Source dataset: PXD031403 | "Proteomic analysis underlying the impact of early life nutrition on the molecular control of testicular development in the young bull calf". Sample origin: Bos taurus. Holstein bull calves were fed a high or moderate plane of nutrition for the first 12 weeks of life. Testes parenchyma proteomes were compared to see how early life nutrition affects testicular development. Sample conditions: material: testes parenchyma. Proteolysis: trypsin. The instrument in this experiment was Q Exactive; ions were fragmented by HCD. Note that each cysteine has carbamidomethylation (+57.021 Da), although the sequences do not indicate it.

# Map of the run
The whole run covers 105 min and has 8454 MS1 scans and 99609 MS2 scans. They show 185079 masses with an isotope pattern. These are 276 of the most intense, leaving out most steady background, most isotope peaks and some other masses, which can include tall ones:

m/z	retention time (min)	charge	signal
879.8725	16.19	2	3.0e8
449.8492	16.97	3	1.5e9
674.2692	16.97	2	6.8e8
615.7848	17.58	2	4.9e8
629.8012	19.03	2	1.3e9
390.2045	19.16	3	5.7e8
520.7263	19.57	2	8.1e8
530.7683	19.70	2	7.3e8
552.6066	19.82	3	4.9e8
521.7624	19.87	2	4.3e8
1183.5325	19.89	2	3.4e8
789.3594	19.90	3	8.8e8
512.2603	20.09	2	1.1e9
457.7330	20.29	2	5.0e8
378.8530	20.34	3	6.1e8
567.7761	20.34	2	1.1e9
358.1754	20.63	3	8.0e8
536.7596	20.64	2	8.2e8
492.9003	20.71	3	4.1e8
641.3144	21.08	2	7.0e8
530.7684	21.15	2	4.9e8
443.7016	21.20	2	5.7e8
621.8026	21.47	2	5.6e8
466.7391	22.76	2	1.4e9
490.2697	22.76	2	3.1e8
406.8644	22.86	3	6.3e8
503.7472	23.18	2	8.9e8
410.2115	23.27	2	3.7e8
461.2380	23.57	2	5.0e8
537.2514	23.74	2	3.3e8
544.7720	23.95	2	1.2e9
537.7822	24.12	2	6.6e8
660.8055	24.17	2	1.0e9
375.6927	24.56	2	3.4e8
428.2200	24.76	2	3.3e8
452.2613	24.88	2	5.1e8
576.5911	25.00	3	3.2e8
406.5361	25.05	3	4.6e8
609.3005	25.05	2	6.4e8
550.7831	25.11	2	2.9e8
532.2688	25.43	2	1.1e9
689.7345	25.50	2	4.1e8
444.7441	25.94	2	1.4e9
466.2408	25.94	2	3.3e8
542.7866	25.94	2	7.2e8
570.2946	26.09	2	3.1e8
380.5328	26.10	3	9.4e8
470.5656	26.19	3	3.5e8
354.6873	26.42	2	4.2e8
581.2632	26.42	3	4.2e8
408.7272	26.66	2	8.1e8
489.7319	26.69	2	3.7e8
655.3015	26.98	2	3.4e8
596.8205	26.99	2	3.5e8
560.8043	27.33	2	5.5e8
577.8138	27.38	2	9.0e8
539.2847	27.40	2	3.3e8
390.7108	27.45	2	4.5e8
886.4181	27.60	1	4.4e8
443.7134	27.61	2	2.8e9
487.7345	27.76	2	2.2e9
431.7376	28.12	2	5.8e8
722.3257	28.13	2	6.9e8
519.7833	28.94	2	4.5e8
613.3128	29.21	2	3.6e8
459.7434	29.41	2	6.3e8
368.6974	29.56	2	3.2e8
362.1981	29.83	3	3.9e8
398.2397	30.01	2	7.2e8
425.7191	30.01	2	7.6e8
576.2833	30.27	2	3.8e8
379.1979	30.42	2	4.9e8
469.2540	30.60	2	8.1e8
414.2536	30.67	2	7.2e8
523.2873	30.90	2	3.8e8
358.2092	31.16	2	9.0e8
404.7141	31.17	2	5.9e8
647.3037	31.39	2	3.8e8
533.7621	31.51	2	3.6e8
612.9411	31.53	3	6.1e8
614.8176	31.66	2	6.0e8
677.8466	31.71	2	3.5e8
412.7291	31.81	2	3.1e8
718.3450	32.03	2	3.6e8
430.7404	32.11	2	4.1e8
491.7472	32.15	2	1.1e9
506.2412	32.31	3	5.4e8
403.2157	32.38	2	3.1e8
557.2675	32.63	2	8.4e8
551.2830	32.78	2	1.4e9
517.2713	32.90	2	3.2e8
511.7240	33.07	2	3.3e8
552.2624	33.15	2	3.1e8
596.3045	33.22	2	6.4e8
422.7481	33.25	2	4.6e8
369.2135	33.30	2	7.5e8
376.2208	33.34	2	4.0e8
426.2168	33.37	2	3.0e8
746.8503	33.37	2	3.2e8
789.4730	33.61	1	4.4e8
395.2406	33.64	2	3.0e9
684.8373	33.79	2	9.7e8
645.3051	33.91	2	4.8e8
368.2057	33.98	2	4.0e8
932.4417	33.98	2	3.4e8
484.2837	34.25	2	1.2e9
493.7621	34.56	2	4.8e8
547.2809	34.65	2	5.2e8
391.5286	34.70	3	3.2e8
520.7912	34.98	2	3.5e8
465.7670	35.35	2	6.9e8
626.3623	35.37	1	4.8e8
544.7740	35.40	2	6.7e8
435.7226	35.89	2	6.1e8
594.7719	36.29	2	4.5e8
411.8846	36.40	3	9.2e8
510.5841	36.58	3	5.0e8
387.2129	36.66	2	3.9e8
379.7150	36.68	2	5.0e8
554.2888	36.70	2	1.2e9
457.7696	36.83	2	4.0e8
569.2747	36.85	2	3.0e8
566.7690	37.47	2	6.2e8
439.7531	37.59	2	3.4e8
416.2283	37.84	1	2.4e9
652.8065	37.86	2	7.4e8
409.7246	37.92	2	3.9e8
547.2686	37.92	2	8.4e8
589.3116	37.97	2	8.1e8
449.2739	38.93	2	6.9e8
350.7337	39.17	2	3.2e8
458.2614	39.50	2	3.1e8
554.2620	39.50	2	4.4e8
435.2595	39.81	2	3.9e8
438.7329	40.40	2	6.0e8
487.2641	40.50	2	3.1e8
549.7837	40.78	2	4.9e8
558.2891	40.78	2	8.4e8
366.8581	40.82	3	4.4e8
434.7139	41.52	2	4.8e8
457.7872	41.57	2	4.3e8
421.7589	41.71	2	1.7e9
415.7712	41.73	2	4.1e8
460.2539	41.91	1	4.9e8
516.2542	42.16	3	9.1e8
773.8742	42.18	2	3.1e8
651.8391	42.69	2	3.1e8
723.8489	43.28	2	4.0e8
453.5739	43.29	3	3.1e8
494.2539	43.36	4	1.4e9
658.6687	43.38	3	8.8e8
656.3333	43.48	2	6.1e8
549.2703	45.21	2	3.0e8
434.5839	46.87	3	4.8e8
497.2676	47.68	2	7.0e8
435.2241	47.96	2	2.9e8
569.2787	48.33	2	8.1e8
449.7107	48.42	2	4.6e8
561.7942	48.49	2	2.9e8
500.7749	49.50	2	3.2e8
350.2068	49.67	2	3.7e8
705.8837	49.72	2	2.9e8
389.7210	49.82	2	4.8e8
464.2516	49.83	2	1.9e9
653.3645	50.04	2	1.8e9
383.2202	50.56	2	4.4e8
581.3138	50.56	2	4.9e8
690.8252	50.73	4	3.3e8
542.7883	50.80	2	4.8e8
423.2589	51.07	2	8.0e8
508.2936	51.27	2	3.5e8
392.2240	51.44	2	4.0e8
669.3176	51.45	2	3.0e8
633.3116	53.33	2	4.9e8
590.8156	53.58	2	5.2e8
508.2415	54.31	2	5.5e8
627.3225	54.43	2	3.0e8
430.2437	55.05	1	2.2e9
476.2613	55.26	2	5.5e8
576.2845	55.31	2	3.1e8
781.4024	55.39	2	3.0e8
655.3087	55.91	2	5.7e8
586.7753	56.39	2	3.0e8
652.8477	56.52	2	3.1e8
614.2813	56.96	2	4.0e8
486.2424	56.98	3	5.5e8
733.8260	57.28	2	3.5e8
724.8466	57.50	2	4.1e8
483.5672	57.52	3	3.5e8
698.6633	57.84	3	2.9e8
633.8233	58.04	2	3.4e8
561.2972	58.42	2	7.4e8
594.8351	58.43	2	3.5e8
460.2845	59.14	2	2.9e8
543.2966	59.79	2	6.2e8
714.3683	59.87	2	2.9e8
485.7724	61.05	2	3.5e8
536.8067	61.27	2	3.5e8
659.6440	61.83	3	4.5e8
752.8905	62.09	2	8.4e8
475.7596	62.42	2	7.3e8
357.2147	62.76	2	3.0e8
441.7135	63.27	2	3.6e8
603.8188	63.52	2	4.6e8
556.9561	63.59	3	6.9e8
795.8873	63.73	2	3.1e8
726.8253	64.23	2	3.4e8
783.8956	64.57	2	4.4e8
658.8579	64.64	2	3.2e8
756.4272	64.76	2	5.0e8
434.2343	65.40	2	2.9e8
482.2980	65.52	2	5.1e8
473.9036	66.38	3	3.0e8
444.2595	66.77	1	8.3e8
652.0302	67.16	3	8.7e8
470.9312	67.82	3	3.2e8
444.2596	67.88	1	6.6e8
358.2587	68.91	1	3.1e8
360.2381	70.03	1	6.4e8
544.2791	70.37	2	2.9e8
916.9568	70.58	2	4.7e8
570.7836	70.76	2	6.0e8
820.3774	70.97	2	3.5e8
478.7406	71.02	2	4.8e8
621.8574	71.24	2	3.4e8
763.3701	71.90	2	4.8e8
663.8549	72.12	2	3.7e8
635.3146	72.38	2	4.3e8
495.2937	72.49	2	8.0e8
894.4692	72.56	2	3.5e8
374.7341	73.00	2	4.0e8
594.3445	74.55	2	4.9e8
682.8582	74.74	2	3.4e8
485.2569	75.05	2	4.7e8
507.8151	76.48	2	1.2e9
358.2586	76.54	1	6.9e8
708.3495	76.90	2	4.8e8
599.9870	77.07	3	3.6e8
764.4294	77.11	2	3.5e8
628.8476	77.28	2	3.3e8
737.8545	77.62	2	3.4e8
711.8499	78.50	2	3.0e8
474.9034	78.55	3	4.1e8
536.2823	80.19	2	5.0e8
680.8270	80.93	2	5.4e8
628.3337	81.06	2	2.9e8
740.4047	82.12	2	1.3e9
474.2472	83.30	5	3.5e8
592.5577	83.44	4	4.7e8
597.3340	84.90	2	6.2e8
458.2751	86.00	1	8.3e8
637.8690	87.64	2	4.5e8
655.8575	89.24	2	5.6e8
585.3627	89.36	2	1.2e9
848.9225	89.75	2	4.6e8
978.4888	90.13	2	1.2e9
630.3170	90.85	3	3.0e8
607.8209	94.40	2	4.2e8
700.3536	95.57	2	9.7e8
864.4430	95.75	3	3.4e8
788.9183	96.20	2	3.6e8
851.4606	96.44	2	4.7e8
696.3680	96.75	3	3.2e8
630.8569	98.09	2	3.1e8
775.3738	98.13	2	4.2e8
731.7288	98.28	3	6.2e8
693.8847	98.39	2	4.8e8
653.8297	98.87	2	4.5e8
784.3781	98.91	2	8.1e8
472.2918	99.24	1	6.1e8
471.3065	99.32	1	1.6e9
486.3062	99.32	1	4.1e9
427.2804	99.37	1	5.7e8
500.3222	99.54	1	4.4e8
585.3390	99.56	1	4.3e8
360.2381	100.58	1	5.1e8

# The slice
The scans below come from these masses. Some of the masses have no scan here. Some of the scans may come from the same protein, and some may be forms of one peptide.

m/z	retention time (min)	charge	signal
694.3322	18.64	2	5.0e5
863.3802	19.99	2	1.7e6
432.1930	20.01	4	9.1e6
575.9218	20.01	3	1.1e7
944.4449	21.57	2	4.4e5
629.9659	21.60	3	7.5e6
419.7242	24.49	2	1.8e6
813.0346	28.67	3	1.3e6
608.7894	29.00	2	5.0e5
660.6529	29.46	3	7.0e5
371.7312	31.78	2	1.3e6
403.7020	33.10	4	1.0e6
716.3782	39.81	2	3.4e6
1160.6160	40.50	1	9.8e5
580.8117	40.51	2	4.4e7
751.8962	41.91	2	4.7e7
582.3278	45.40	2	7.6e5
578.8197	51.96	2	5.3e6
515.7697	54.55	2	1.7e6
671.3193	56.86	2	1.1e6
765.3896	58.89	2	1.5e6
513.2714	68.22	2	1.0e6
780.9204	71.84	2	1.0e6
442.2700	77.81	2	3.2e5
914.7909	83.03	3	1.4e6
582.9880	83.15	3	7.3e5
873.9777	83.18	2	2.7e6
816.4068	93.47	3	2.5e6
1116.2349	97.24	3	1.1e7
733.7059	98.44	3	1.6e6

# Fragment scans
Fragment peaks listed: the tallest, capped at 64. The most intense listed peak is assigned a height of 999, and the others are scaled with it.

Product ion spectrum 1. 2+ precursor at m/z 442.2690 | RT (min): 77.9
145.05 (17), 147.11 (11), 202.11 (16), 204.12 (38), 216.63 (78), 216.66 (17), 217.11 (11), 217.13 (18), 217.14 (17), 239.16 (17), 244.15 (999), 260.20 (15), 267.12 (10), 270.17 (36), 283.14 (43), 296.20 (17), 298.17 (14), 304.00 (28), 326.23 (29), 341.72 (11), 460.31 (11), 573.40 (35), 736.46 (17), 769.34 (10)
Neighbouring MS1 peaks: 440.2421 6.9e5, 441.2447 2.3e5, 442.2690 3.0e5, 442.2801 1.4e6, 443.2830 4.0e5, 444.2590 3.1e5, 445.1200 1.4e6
Fragment ions:
147.11  y1
260.20  y2
460.31  y4
573.40  y5
736.46  y6
283.14  a2
Peptide call: FYLTVLK - probable, 90%
Protein: Xanthine dehydrogenase/oxidase (XDH, P80457)

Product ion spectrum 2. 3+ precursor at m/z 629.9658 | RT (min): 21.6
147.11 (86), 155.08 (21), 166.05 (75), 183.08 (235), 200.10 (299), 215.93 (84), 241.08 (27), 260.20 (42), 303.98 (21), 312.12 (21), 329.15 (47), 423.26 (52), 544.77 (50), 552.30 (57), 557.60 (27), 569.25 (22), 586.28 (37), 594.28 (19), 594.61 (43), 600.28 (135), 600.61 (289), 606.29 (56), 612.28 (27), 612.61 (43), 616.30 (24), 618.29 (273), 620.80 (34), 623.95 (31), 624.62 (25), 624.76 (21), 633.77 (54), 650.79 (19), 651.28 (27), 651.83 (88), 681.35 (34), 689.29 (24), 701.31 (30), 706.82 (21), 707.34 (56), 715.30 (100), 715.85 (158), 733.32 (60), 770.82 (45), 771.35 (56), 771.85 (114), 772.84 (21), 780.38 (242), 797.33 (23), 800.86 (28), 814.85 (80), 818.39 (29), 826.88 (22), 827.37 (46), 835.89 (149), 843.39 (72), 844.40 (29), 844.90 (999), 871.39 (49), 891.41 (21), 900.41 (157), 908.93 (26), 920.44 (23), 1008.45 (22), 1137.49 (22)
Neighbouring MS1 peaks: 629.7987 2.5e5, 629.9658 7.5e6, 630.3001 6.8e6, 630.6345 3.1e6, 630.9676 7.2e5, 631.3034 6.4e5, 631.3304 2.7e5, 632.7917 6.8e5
Fragment ions:
147.11  y1
260.20  y2
423.26  y3
552.30  y4
681.35  y5
616.30  y9++
651.83  y10++
715.85  y11++
780.38  y12++
844.90  y13++
908.93  y14++
606.29  y14+++
200.10  b2
329.15  b3
733.32  b12++
814.85  b13++
871.39  b14++
707.34  y11-NH3++
835.89  y13-H2O++
900.41  y14-NH3++
183.08  b2-NH3
312.12  b3-NH3
623.95  precursor-H2O+++
Peptide call: AQEEQAQREHEEYLK - secure, 99%
Protein: DDRGK domain-containing protein 1 (DDRGK1, Q1LZB0)

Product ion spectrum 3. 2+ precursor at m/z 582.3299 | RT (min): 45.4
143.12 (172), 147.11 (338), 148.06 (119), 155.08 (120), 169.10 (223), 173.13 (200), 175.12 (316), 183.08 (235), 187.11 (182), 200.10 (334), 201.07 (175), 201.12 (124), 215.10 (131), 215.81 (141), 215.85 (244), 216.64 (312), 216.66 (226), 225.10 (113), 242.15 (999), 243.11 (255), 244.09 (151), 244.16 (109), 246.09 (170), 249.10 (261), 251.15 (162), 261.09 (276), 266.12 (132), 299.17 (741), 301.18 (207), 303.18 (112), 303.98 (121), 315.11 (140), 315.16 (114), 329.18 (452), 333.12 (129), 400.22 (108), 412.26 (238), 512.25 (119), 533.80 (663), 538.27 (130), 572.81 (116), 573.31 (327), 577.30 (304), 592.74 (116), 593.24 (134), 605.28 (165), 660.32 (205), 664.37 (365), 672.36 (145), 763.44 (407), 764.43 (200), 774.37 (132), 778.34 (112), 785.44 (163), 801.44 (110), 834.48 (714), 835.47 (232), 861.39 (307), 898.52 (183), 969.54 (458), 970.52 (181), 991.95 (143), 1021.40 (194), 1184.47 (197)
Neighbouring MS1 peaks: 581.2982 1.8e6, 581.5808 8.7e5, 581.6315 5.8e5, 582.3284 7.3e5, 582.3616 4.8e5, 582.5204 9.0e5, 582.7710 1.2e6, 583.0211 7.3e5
Fragment ions:
175.12  y1
672.36  y6
785.44  y7
898.52  y8
266.12  b2
664.37  b6
249.10  b2-NH3
573.31  precursor-H2O++
Peptide call: QHLLATDIPR - probable, 90%
Protein: small monomeric GTPase (RAB33B, A4FUD7)

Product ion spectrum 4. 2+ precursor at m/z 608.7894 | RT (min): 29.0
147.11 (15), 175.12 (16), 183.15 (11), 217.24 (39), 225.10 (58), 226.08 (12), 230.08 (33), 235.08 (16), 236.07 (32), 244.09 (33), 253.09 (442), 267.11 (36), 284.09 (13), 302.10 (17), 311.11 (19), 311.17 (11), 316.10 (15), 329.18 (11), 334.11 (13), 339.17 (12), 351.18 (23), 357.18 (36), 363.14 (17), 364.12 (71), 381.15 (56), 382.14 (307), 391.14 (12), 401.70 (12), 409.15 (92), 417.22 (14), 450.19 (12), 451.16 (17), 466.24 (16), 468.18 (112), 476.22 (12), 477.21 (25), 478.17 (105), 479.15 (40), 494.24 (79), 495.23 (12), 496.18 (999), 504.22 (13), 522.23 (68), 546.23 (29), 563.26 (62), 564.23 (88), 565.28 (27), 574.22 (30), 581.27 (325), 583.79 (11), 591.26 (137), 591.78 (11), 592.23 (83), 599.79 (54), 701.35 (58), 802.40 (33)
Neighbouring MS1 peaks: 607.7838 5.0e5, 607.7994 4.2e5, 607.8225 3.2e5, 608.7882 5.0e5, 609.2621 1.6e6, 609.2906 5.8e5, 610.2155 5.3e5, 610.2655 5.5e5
Fragment ions:
175.12  y1
417.22  y3
701.35  y5
351.18  y5++
802.40  y6
401.70  y6++
302.10  b3
284.09  b3-H2O
599.79  precursor-H2O++
Peptide call: EGDLTHFNQR - probable, 90%
Protein: Xanthine dehydrogenase/oxidase (XDH, P80457)

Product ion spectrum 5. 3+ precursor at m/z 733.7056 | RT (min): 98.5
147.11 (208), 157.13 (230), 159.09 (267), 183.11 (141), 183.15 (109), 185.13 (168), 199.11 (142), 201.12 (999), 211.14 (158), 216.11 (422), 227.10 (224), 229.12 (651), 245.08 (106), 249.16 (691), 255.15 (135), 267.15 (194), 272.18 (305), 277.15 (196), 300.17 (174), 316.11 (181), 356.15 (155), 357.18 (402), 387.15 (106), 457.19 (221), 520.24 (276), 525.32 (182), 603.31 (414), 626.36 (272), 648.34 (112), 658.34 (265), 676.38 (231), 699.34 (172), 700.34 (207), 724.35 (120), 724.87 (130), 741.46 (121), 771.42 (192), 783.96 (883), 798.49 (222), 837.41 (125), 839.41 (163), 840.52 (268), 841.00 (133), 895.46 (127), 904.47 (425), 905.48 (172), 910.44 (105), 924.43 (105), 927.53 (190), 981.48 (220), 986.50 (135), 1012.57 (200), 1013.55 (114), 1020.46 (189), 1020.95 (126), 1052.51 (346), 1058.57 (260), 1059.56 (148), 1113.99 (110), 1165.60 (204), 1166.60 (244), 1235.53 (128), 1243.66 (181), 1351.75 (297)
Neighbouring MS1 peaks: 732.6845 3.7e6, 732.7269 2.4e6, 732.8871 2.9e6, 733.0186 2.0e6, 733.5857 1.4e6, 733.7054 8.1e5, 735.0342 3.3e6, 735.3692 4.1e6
Fragment ions:
147.11  y1
658.34  y6
771.42  y7
1012.57  y10
1351.75  y13
676.38  y13++
904.47  y17++
603.31  y17+++
229.12  b2
895.46  y17-H2O++
201.12  a2
356.15  int(PEE)
457.19  int(PEET)
Peptide call: EVYPEETPELGAILHAMATK - probable, 90%
Protein: FAM20B glycosaminoglycan xylosylkinase (FAM20B, F6RNG7)

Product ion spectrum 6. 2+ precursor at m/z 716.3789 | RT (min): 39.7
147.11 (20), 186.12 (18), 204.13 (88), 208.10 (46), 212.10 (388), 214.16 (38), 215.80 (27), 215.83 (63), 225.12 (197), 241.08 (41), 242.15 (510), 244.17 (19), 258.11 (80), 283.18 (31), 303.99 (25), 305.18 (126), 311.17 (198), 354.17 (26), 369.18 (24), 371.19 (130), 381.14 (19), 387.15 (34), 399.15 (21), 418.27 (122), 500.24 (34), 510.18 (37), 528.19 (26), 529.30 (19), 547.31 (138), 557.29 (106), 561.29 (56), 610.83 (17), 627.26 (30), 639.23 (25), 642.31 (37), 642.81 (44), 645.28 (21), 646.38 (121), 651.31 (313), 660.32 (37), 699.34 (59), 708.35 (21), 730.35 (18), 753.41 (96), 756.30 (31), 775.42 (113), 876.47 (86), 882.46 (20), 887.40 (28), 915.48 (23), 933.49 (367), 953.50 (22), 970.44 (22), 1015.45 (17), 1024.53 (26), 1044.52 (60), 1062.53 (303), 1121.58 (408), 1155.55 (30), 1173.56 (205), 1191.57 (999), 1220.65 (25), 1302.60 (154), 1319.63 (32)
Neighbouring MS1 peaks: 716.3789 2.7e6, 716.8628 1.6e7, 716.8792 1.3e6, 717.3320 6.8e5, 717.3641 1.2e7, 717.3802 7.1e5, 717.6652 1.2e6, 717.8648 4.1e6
Fragment ions:
147.11  y1
244.17  y2
557.29  y5
753.41  y7
882.46  y8
953.50  y9
1024.53  y10
1121.58  y11
561.29  y11++
1220.65  y12
610.83  y12++
212.10  b2
311.17  b3
283.18  a3
369.18  int(PAAE)
Peptide call: PNVPAAEPVPESPK - secure, 99%
Protein: Adenylate kinase 2, mitochondrial (AK2, P08166)

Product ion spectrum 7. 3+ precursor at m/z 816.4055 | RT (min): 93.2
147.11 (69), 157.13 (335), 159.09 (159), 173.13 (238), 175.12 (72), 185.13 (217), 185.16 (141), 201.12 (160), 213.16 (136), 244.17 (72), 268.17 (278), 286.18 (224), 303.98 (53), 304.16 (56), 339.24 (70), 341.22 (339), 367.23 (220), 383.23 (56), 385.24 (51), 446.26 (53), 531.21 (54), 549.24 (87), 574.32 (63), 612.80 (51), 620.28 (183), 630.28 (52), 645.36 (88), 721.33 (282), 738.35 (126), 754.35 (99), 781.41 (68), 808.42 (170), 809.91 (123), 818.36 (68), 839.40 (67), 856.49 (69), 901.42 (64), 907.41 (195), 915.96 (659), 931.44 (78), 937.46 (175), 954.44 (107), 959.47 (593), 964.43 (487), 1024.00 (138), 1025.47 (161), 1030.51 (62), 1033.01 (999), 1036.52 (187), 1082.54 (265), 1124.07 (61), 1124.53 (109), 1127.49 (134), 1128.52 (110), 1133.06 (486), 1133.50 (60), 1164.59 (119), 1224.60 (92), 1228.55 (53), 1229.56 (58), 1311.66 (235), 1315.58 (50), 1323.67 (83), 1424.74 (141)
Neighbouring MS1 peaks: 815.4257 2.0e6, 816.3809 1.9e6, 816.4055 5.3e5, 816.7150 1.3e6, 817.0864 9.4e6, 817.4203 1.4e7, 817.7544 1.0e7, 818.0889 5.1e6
Fragment ions:
175.12  y1
304.16  y2
738.35  y6
839.40  y7
1124.53  y10
1224.60  b12
612.80  b12++
1323.67  b13
721.33  y6-NH3
959.47  b19-H2O++
Peptide call: DTVTCVGHIIGAVVADTPEHAER - probable, 90%
Protein: Xanthine dehydrogenase/oxidase (XDH, P80457)
Probable co-eluting peptide: LVTSPCCIVTSTYGWTANMER [z=3] - b2 213.16, y4 549.24, y5 620.28, b7 818.36, y7 907.41, b8 931.44, y8 964.43, b9 1030.51, y9 1127.49, y10 1228.55, y11 1315.58

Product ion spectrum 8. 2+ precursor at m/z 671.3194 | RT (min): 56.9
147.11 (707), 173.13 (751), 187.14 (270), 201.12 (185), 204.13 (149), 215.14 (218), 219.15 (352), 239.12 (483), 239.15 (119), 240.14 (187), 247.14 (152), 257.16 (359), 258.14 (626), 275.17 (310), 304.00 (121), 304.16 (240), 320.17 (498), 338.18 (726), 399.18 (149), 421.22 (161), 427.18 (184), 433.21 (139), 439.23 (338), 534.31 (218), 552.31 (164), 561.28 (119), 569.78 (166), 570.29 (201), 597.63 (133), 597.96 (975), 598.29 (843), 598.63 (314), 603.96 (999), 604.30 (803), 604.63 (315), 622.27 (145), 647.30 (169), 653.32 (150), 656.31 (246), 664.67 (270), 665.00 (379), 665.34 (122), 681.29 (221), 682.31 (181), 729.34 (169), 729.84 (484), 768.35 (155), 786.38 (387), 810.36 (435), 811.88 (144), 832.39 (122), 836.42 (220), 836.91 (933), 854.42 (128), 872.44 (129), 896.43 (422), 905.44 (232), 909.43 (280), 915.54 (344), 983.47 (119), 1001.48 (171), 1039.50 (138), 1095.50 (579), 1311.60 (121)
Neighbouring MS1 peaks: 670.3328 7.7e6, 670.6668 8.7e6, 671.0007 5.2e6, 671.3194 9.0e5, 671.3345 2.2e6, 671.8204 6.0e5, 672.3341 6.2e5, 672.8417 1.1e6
Fragment ions:
647.30  y5
810.36  y6
909.43  y7
1095.50  y9
247.14  b2
304.16  b3
433.21  b4
905.44  b8-H2O
219.15  a2
Peptide call: VFGEVYEVDER - probable, 90%
Protein: Gamma-glutamylaminecyclotransferase (GGACT, Q0VFX9)

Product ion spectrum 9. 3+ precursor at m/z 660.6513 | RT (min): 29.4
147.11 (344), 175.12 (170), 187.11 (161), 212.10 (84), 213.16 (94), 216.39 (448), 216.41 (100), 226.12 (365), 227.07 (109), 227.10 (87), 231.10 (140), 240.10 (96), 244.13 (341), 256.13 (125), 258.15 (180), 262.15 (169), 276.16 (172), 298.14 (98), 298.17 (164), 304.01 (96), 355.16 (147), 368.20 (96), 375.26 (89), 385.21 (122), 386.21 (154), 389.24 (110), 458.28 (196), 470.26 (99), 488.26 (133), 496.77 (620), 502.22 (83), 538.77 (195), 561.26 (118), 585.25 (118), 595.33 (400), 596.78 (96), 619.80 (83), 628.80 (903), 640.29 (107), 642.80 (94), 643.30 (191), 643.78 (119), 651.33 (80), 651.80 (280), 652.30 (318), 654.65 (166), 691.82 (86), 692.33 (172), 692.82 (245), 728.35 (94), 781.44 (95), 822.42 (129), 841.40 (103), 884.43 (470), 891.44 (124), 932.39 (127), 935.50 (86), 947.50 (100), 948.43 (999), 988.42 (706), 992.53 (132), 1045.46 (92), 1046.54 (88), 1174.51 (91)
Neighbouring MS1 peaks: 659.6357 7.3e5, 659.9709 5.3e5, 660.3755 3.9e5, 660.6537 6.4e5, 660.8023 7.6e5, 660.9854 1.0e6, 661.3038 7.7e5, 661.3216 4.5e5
Fragment ions:
175.12  y1
458.28  y4
595.33  y5
298.17  y5++
781.44  y7
992.53  y9
496.77  y9++
988.42  b8
643.78  b11++
488.26  y9-NH3++
654.65  precursor-H2O+++
Peptide call: SRLEEEEDPNSVHSVPR - probable, 90%
Protein: Fibulin-2 (FBLN2, E1BEB4)

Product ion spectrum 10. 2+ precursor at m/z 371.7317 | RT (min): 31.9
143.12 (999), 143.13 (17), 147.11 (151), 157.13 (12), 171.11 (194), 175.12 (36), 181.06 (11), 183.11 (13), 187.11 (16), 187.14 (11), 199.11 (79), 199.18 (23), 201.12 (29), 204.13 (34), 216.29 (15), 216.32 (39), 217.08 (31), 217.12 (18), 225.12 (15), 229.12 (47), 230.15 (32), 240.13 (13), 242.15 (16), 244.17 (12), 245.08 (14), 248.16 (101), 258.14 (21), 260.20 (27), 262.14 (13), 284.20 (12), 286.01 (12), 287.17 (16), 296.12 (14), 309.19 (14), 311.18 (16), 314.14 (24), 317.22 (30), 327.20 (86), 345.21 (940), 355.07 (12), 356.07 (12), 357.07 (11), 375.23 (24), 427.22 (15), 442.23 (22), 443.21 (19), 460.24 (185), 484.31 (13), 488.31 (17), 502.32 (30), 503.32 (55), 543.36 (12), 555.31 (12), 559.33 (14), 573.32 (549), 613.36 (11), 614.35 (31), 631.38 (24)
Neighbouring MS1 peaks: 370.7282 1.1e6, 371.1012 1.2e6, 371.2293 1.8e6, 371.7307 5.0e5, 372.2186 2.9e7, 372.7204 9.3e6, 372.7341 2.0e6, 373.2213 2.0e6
Fragment ions:
147.11  y1
260.20  y2
317.22  y3
199.11  b2
171.11  a2
Peptide call: [Acetyl]-VGRAGIK - probable, 90%
Protein: Endophilin-A2 (SH3GL1, A0AAA9SPX8)

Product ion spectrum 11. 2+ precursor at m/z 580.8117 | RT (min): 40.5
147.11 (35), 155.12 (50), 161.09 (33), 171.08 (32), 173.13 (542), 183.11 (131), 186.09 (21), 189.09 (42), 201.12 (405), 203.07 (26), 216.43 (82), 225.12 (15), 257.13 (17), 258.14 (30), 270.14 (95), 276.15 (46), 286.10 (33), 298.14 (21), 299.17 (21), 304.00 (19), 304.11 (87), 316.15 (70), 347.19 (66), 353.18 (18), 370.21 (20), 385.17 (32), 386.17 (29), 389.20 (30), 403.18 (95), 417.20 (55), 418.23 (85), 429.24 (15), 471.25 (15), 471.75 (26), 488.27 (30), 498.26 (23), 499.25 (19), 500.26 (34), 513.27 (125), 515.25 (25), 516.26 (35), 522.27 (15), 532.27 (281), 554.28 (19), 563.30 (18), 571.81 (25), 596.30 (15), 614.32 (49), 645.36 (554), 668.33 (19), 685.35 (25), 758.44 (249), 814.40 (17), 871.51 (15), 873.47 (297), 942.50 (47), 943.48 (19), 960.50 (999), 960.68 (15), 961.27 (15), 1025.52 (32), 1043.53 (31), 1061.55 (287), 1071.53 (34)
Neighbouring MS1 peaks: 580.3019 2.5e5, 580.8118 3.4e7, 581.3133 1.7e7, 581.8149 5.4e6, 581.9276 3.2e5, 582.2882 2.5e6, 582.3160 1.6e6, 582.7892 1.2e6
Fragment ions:
147.11  y1
276.15  y2
347.19  y3
418.23  y4
532.27  y5
645.36  y6
758.44  y7
873.47  y8
960.50  y9
1061.55  y10
201.12  b2
403.18  b4
258.14  y2-H2O
515.25  y5-NH3
942.50  y9-H2O
943.48  y9-NH3
471.75  y9-H2O++
1043.53  y10-H2O
522.27  y10-H2O++
183.11  b2-H2O
270.14  b3-H2O
385.17  b4-H2O
498.26  b5-H2O
173.13  a2
571.81  precursor-H2O++
161.09  int(TS-CO)
171.08  int(TS-H2O)
186.09  int(NA)
189.09  int(TS)
203.07  int(SD)
257.13  int(NAA)
286.10  int(TSD-H2O)
298.14  int(SDI-H2O)
299.17  int(INA)
304.11  int(TSD)
316.15  int(SDI)
370.21  int(INAA)
386.17  int(NAAE)
417.20  int(TSDI)
429.24  int(SDII)
Peptide call: VTSDIINAAEK - secure, 99%
Protein: D-3-phosphoglycerate dehydrogenase (PHGDH, Q5EAD2)

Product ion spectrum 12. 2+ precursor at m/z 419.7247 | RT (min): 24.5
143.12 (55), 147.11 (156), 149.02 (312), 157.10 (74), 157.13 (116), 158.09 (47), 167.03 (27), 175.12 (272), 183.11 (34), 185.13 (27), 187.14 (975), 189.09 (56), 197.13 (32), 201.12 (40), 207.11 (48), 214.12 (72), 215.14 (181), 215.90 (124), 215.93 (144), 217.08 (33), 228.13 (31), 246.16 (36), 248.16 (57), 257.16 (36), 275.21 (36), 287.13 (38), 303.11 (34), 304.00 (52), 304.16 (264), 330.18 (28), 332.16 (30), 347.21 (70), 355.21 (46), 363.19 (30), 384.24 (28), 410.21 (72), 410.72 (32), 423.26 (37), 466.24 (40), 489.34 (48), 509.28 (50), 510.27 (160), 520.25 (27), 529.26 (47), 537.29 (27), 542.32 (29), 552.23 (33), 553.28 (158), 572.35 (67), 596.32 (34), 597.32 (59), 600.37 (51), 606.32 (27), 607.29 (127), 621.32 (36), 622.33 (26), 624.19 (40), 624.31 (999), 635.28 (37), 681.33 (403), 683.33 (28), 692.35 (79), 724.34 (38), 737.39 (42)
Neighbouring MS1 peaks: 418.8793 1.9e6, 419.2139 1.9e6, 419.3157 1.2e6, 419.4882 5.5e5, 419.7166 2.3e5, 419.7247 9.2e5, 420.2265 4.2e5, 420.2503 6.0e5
Fragment ions:
175.12  y1
246.16  y2
347.21  y3
510.27  y4
624.31  y5
737.39  y6
215.14  b2
158.09  y1-NH3
330.18  y3-NH3
607.29  y5-NH3
197.13  b2-H2O
187.14  a2
410.72  precursor-H2O++
228.13  int(LN)
Peptide call: TLNYTAR - secure, 99%
Protein: DNA-directed RNA polymerase II subunit RPB4 (POLR2D, Q1JQ91)
Probable co-eluting peptide: GVGASGSFR [z=2] - b2 157.10, b3 214.12, y4 466.24, y5 553.28, y7 681.33

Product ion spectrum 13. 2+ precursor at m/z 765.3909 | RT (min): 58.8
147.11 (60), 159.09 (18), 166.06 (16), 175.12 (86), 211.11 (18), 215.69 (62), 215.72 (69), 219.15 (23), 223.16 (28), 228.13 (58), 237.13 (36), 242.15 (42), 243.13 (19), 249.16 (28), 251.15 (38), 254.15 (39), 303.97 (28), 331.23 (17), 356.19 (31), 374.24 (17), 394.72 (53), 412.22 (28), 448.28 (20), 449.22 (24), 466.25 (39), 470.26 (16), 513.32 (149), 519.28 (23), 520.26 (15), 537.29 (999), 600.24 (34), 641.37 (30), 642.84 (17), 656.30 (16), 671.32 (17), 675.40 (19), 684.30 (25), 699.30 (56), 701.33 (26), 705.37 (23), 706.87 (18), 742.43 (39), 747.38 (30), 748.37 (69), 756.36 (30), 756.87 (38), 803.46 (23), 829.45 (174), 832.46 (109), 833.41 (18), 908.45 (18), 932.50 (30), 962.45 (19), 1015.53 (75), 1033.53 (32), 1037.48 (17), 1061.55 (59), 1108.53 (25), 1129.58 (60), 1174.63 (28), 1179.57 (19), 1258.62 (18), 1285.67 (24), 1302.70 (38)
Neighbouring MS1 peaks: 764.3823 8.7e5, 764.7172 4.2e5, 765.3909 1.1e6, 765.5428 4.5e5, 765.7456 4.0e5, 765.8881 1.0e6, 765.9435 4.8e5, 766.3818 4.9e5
Fragment ions:
175.12  y1
513.32  y5
641.37  y6
742.43  y7
829.45  y8
1015.53  y9
1129.58  y10
1258.62  y11
701.33  b6
254.15  b3-H2O
684.30  b6-NH3
756.87  precursor-NH3++
242.15  int(GAI)
159.09  Imm-W
Peptide call: ASLENWSTQPGAIR - secure, 99%
Protein: Aldehyde dehydrogenase family 16 member A1 (ALDH16A1, A6QR56)
Probable co-eluting peptide: VQQLEEQVQSLTK [z=2] - y1 147.11, b2 228.13, b3 356.19, y4 448.28, y6 675.40, y7 803.46, y8 932.50, y9 1061.55, y10 1174.63

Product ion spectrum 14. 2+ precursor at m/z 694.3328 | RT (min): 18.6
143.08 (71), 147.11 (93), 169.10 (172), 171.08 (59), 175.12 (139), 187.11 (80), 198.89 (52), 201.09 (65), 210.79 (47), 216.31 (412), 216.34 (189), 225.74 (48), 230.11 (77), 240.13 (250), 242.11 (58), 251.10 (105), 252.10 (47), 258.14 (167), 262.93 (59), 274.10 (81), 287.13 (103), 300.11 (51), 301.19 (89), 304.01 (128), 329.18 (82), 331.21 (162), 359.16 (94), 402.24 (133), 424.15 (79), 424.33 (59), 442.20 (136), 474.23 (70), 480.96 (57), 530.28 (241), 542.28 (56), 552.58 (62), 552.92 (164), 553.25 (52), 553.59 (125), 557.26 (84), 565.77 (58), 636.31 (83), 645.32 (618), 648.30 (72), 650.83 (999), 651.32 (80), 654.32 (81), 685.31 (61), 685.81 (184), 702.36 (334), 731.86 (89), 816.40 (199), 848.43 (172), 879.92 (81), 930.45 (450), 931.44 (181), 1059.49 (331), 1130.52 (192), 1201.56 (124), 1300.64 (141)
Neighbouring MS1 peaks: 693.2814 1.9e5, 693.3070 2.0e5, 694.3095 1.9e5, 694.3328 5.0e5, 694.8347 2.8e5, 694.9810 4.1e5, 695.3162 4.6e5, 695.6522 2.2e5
Fragment ions:
175.12  y1
331.21  y3
402.24  y4
645.32  y6
702.36  y7
816.40  y8
930.45  y9
1059.49  y10
1130.52  y11
1201.56  y12
187.11  b2
258.14  b3
329.18  b4
169.10  b2-H2O
240.13  b3-H2O
301.19  a4
685.81  precursor-NH3++
143.08  int(AA)
201.09  int(AE)
230.11  int(SAA)
359.16  int(SAAE)
Peptide call: VSAAENNGNEAGVR - secure, 99%
Protein: Interferon-induced helicase C domain-containing protein 1 (A0A5H2Q774)

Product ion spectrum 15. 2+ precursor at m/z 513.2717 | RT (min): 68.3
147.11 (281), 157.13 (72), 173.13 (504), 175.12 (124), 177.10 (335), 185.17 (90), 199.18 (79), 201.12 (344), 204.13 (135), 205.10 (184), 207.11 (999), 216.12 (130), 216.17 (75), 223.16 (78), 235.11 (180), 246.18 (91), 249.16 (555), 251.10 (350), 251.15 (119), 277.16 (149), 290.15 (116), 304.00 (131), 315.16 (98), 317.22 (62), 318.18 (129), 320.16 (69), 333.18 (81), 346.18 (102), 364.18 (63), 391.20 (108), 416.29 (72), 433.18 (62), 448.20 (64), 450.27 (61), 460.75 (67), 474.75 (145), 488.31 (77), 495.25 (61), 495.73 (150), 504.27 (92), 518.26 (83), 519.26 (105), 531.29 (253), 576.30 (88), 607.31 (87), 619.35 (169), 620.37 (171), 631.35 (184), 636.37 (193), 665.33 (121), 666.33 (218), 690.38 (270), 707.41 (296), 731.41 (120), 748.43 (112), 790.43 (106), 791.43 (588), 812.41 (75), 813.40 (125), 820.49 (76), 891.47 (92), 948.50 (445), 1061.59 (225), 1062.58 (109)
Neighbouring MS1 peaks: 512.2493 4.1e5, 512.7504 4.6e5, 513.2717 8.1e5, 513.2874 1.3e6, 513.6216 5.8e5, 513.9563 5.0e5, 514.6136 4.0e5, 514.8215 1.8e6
Fragment ions:
147.11  y1
246.18  y2
488.31  y4
619.35  y5
690.38  y6
791.43  y7
235.11  b2
460.75  y8-H2O++
207.11  a2
504.27  precursor-H2O++
320.16  int(FTA)
433.18  int(TAME)
Peptide call: SFTAMELVK - secure, 99%
Protein: Endoribonuclease LACTB2 (LACTB2, Q1LZ83)
Probable co-eluting peptide: LYSILGTTLKDEGK [z=3] - y2 204.13, b2 277.16, y3 333.18, b3 364.18, y4 448.20, y7 790.43, y8 891.47, y9 948.50

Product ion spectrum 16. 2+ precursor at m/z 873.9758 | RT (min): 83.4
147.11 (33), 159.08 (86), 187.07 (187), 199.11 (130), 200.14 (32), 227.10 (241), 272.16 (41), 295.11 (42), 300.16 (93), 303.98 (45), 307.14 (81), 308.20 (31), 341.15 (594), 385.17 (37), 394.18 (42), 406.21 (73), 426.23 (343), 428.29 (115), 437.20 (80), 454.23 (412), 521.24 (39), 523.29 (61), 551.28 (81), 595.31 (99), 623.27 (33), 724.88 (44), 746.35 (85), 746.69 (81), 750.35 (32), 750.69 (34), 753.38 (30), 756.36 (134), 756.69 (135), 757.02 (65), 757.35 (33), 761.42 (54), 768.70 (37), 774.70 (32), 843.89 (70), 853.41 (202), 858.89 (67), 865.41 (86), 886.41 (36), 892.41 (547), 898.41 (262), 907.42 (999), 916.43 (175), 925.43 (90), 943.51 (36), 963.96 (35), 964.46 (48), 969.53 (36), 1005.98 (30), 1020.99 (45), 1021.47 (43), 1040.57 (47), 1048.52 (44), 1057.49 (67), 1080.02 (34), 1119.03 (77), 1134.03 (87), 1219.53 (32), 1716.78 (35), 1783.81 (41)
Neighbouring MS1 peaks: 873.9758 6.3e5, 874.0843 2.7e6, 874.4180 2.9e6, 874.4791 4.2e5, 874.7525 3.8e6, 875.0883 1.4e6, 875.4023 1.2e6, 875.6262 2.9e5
Fragment ions:
147.11  y1
428.29  y4
969.53  y9
1040.57  y10
295.11  b2
394.18  b3
200.14  y2-H2O
Peptide call: MYVLTVAAENQVPLAK - probable, 90%
Protein: Cadherin-2 (CDH2, P19534)

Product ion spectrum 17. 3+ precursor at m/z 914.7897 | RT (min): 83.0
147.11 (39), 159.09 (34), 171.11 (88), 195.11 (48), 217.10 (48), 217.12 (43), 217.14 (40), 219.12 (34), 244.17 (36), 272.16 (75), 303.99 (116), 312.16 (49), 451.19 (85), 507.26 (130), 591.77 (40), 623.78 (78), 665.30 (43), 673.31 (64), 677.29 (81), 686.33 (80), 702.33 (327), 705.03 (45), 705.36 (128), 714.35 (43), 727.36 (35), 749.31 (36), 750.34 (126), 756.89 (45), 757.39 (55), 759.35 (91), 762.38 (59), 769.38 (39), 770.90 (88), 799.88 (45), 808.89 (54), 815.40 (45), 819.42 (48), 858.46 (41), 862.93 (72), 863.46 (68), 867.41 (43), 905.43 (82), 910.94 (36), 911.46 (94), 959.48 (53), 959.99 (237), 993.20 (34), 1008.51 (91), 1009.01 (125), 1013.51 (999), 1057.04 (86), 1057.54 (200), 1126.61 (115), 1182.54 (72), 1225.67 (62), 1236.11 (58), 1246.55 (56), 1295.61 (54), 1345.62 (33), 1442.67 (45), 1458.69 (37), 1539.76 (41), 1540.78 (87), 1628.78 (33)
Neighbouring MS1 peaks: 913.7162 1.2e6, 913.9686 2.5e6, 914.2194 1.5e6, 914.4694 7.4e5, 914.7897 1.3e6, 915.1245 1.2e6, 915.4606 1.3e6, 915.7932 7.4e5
Fragment ions:
147.11  y1
702.33  y6
1013.51  y9
507.26  y9++
1126.61  y10
1225.67  y11
1236.11  y22++
171.11  b2
272.16  b3
769.38  b7
759.35  b14++
808.89  b15++
1540.78  y14-H2O
770.90  y14-H2O++
750.34  b14-H2O++
799.88  b15-H2O++
244.17  a3
312.16  int(PVD)
159.09  Imm-W
Peptide call: VATPVDWKN[Deamidated]GDSVM[Oxidation]VLPTIPEEEAK - favoured, 70%; VATP[Oxidation]VDWKN[Deamidated]GDSVMVLPTIPEEEAK - outside chance, 10%
These differ only in where the modification sits.
Protein: Peroxiredoxin-6 (PRDX6, O77834), if the peptide is right

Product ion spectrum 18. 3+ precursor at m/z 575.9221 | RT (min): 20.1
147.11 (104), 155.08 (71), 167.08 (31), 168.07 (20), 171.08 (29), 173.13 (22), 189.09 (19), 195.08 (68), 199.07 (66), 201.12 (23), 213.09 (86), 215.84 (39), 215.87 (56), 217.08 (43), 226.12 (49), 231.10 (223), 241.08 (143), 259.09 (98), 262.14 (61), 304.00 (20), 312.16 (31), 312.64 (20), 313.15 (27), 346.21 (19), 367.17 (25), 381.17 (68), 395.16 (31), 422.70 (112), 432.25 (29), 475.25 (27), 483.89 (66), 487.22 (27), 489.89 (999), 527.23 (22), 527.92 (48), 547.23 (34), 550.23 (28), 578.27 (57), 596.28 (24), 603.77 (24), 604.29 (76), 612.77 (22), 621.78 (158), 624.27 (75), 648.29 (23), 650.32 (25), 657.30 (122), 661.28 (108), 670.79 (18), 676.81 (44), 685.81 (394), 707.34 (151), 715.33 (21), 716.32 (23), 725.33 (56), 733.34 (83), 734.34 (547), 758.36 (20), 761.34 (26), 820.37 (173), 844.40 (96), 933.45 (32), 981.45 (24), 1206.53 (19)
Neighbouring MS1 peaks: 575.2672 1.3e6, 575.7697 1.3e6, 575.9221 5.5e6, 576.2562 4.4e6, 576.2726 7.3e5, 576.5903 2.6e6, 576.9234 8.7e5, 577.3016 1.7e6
Fragment ions:
147.11  y1
262.14  y2
432.25  y4
650.32  y6
707.34  y7
844.40  y8
422.70  y8++
981.45  y9
578.27  y11++
621.78  y12++
657.30  y13++
685.81  y14++
734.34  y15++
489.89  y15+++
259.09  b2
612.77  y12-H2O++
648.29  y13-H2O++
676.81  y14-H2O++
725.33  y15-H2O++
241.08  b2-H2O
395.16  b4-H2O
231.10  a2
155.08  int(PG)
226.12  int(PGA)
313.15  int(PGAS)
487.22  int(PGASSS)
Peptide call: EEPGASSSHHGSMGLDK - secure, 99%
Protein: Multiple coagulation factor deficiency 2, ER cargo receptor complex subunit (MCFD2, A0A3Q1MFL2)

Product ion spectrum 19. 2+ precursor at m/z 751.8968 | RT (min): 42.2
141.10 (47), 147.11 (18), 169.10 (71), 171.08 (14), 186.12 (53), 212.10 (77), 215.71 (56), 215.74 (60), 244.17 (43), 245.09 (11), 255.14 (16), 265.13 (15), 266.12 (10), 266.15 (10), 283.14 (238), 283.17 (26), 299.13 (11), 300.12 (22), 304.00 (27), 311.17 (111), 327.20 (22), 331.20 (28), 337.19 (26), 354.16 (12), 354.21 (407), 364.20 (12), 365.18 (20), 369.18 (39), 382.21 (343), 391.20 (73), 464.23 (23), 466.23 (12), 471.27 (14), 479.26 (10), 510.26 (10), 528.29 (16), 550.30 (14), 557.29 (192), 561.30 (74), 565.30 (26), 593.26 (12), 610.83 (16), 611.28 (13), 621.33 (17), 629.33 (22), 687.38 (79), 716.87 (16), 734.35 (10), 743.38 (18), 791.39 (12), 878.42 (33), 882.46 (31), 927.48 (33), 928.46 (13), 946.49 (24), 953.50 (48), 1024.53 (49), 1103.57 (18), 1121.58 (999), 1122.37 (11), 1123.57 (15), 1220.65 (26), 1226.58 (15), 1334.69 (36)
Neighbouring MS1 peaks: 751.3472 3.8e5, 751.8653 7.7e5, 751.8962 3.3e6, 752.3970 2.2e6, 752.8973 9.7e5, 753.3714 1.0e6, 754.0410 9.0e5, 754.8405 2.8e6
Compared with scan 6, the neutral mass is about 71.04 Da heavier. Recurring here: that scan's y5, y8, y9, y10, y11, y11++, y12 and y12++. Moved by the same mass: scan 6's b2 to 283.14 (b3 here), b3 to 382.21 (b4 here).
Fragment ions:
147.11  y1
244.17  y2
331.20  y3
557.29  y5
882.46  y8
953.50  y9
1024.53  y10
1121.58  y11
561.30  y11++
1220.65  y12
610.83  y12++
1334.69  y13
169.10  b2
283.14  b3
382.21  b4
479.26  b5
550.30  b6
621.33  b7
946.49  b10
1103.57  y11-H2O
265.13  b3-H2O
266.12  b3-NH3
364.20  b4-H2O
365.18  b4-NH3
141.10  a2
255.14  a3
354.21  a4
743.38  precursor-NH3++
212.10  int(PN)
311.17  int(PNV)
369.18  int(PAAE)
466.23  int(PAAEP)
510.26  int(PVPES)
565.30  int(PAAEPV)
Peptide call: APNVPAAEPVPESPK - secure, 99%
Protein: Adenylate kinase 2, mitochondrial (AK2, P08166)

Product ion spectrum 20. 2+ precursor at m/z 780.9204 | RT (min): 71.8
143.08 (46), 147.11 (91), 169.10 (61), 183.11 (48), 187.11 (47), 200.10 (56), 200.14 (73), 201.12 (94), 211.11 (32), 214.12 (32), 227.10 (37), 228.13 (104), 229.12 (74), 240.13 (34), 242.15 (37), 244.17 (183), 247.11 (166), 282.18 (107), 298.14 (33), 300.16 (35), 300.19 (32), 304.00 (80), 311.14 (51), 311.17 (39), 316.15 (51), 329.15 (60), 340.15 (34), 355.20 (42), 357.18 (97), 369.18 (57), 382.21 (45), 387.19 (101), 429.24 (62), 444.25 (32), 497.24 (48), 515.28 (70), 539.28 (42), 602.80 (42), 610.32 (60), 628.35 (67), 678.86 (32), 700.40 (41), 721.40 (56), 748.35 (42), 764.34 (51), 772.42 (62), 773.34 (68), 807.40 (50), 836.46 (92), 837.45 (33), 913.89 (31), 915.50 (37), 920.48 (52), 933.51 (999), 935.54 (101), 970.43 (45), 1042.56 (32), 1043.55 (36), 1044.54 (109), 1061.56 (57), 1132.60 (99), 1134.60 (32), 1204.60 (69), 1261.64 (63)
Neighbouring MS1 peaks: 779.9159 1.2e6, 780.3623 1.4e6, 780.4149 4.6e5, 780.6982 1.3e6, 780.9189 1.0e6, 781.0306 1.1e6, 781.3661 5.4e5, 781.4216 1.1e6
Fragment ions:
147.11  y1
539.28  y5
933.51  y9
1061.56  y10
1132.60  y11
1261.64  y12
201.12  b2
300.19  b3
429.24  b4
721.40  y7-H2O
915.50  y9-H2O
1043.55  y10-H2O
1044.54  y10-NH3
183.11  b2-H2O
282.18  b3-H2O
610.32  b6-H2O
169.10  int(SV-H2O)
187.11  int(SV)
200.10  int(AQ)
211.11  int(VE-H2O)
229.12  int(VE)
298.14  int(SVE-H2O)
300.16  int(VEA)
311.14  int(EAQ-H2O)
316.15  int(SVE)
329.15  int(EAQ)
387.19  int(SVEA)
Peptide call: ISVEAQPPSLFGSTK - secure, 99%
Protein: Nuclear pore complex protein Nup50 (NUP50, A0AAA9TU20)

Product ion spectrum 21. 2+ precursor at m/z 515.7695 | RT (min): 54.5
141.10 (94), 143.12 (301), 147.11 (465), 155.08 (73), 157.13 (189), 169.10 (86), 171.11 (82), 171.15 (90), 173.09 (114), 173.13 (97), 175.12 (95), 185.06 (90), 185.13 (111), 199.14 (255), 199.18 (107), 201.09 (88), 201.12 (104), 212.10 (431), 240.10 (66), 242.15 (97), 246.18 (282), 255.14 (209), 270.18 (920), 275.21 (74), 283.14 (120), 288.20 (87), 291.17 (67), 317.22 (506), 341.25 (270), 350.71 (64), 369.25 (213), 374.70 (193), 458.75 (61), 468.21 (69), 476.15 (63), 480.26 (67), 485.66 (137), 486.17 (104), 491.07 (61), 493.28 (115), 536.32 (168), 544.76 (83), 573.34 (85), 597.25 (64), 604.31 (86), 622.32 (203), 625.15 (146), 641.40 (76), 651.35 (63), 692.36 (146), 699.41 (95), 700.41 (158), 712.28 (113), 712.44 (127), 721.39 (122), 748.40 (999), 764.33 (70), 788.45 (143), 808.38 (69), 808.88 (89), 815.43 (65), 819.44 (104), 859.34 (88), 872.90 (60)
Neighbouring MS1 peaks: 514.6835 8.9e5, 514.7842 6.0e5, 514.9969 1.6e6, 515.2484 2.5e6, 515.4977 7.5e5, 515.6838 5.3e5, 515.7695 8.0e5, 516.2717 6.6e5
Fragment ions:
175.12  y1
536.32  y4
651.35  y5
748.40  y6
374.70  y6++
819.44  y7
458.75  y8++
212.10  b3
283.14  b4
255.14  a4
Peptide call: GGPAPDLTFR - secure, 99%
Protein: Chondroitin sulfate proteoglycan 4 (CSPG4, F1MY84)

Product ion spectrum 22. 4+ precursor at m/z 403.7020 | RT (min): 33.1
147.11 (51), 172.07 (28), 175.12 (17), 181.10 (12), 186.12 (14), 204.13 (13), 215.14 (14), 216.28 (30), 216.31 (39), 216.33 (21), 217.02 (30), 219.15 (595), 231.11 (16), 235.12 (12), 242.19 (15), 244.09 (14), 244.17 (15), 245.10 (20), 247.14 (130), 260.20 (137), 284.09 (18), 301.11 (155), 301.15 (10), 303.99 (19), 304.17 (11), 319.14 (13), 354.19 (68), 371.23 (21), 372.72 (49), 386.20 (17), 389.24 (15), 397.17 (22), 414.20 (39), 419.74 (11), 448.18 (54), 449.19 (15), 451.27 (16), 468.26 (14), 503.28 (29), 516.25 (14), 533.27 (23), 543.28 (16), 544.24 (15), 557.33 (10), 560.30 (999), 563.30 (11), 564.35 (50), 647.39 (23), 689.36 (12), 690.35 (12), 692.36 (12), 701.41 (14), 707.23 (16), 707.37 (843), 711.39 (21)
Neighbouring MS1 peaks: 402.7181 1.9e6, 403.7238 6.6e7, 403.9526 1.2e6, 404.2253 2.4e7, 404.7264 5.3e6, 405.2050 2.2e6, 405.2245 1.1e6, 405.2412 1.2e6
Fragment ions:
175.12  y1
451.27  y3
564.35  y4
701.41  y5
419.74  y6++
468.26  y7++
544.24  b7-H2O
Peptide call: ASSSAGTDPHHLLYR - probable, 90%
Protein: Chondroitin sulfate proteoglycan 4 (CSPG4, F1MY84)
Probable co-eluting peptide: VFGNEIK [z=2] - y1 147.11, b2 247.14, y2 260.20, b3 304.17, y3 389.24, y4 503.28, y5 560.30, y6 707.37

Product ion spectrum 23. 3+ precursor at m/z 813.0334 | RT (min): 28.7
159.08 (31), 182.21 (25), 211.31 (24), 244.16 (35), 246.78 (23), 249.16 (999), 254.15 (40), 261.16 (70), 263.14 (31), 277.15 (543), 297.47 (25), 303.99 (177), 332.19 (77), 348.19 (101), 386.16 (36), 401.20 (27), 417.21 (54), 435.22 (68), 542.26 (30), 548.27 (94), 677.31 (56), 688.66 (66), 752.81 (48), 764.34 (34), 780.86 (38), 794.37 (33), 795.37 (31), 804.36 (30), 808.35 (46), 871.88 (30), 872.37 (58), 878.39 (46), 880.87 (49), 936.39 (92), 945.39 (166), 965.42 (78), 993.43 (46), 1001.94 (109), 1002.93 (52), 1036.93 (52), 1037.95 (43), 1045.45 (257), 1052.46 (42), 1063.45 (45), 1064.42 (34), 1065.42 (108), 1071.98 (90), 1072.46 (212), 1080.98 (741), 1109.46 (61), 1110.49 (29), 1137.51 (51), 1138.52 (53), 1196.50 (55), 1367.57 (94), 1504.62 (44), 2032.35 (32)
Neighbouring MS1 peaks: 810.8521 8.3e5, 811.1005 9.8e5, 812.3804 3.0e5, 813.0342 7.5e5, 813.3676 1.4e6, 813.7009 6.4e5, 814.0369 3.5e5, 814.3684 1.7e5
Fragment ions:
261.16  y2
332.19  y3
548.27  y5
677.31  y6
764.34  y7
878.39  y8
965.42  y9
1052.46  y10
1109.46  y11
1196.50  y12
1367.57  y14
1504.62  y15
752.81  y15++
880.87  y17++
945.39  y18++
1001.94  y19++
1045.45  y20++
1080.98  y21++
1137.51  y22++
277.15  b2
348.19  b3
435.22  b4
993.43  y19-NH3++
1036.93  y20-NH3++
1071.98  y21-H2O++
1072.46  y21-NH3++
417.21  b4-H2O
871.88  b17-H2O++
872.37  b17-NH3++
249.16  a2
159.08  int(AS)
401.20  int(ASIE)
Peptide call: YLASIEQQHGNSGSSNSESEANK - secure, 99%
Protein: Nuclear pore complex protein Nup50 (NUP50, A0AAA9TU20)

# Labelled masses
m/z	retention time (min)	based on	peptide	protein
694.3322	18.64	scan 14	VSAAENNGNEAGVR	Interferon-induced helicase C domain-containing protein 1 (A0A5H2Q774)
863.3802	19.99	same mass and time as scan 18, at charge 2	EEPGASSSHHGSMGLDK	MCFD2
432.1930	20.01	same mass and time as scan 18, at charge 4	EEPGASSSHHGSMGLDK	MCFD2
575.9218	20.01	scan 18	EEPGASSSHHGSMGLDK	MCFD2
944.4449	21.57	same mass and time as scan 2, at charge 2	AQEEQAQREHEEYLK	DDRGK1
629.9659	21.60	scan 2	AQEEQAQREHEEYLK	DDRGK1
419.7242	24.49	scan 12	TLNYTAR	POLR2D
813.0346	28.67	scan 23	YLASIEQQHGNSGSSNSESEANK	NUP50
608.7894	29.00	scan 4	EGDLTHFNQR	XDH
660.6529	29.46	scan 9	SRLEEEEDPNSVHSVPR	FBLN2
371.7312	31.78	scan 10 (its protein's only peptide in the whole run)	[Acetyl]-VGRAGIK	SH3GL1 (rests on one peptide)
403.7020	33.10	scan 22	ASSSAGTDPHHLLYR	CSPG4
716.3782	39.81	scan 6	PNVPAAEPVPESPK	AK2
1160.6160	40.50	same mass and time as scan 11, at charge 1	VTSDIINAAEK	PHGDH
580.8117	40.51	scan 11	VTSDIINAAEK	PHGDH
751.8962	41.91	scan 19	APNVPAAEPVPESPK	AK2
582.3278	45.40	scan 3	QHLLATDIPR	RAB33B
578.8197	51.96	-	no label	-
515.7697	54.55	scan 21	GGPAPDLTFR	CSPG4
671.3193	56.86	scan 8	VFGEVYEVDER	GGACT
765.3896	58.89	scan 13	ASLENWSTQPGAIR	ALDH16A1
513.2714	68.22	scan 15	SFTAMELVK	LACTB2
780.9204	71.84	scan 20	ISVEAQPPSLFGSTK	NUP50
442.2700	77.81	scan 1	FYLTVLK	XDH
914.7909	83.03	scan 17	VATPVDWKN[Deamidated]GDSVM[Oxidation]VLPTIPEEEAK (uncertain)	PRDX6, if the peptide is right
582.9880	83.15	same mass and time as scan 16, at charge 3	MYVLTVAAENQVPLAK	CDH2
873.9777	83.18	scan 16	MYVLTVAAENQVPLAK	CDH2
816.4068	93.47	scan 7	DTVTCVGHIIGAVVADTPEHAER	XDH
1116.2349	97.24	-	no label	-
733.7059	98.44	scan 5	EVYPEETPELGAILHAMATK	FAM20B

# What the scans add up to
- Scans 1, 4 and 7: 3 peptides of Xanthine dehydrogenase/oxidase (XDH, P80457). These scans cover residues 519-525, 658-680 and 949-958 of its 1332 residues.
- Scans 6 and 19: 2 peptides of Adenylate kinase 2, mitochondrial (AK2, P08166). These scans cover residues 2-16 of its 241 residues.
- Scans 20 and 23: 2 peptides of Nuclear pore complex protein Nup50 (NUP50, A0AAA9TU20). These scans cover residues 297-334 of its 572 residues.
- Scans 21 and 22: 2 peptides of Chondroitin sulfate proteoglycan 4 (CSPG4, F1MY84). These scans cover residues 629-638 and 1604-1618 of its 2319 residues.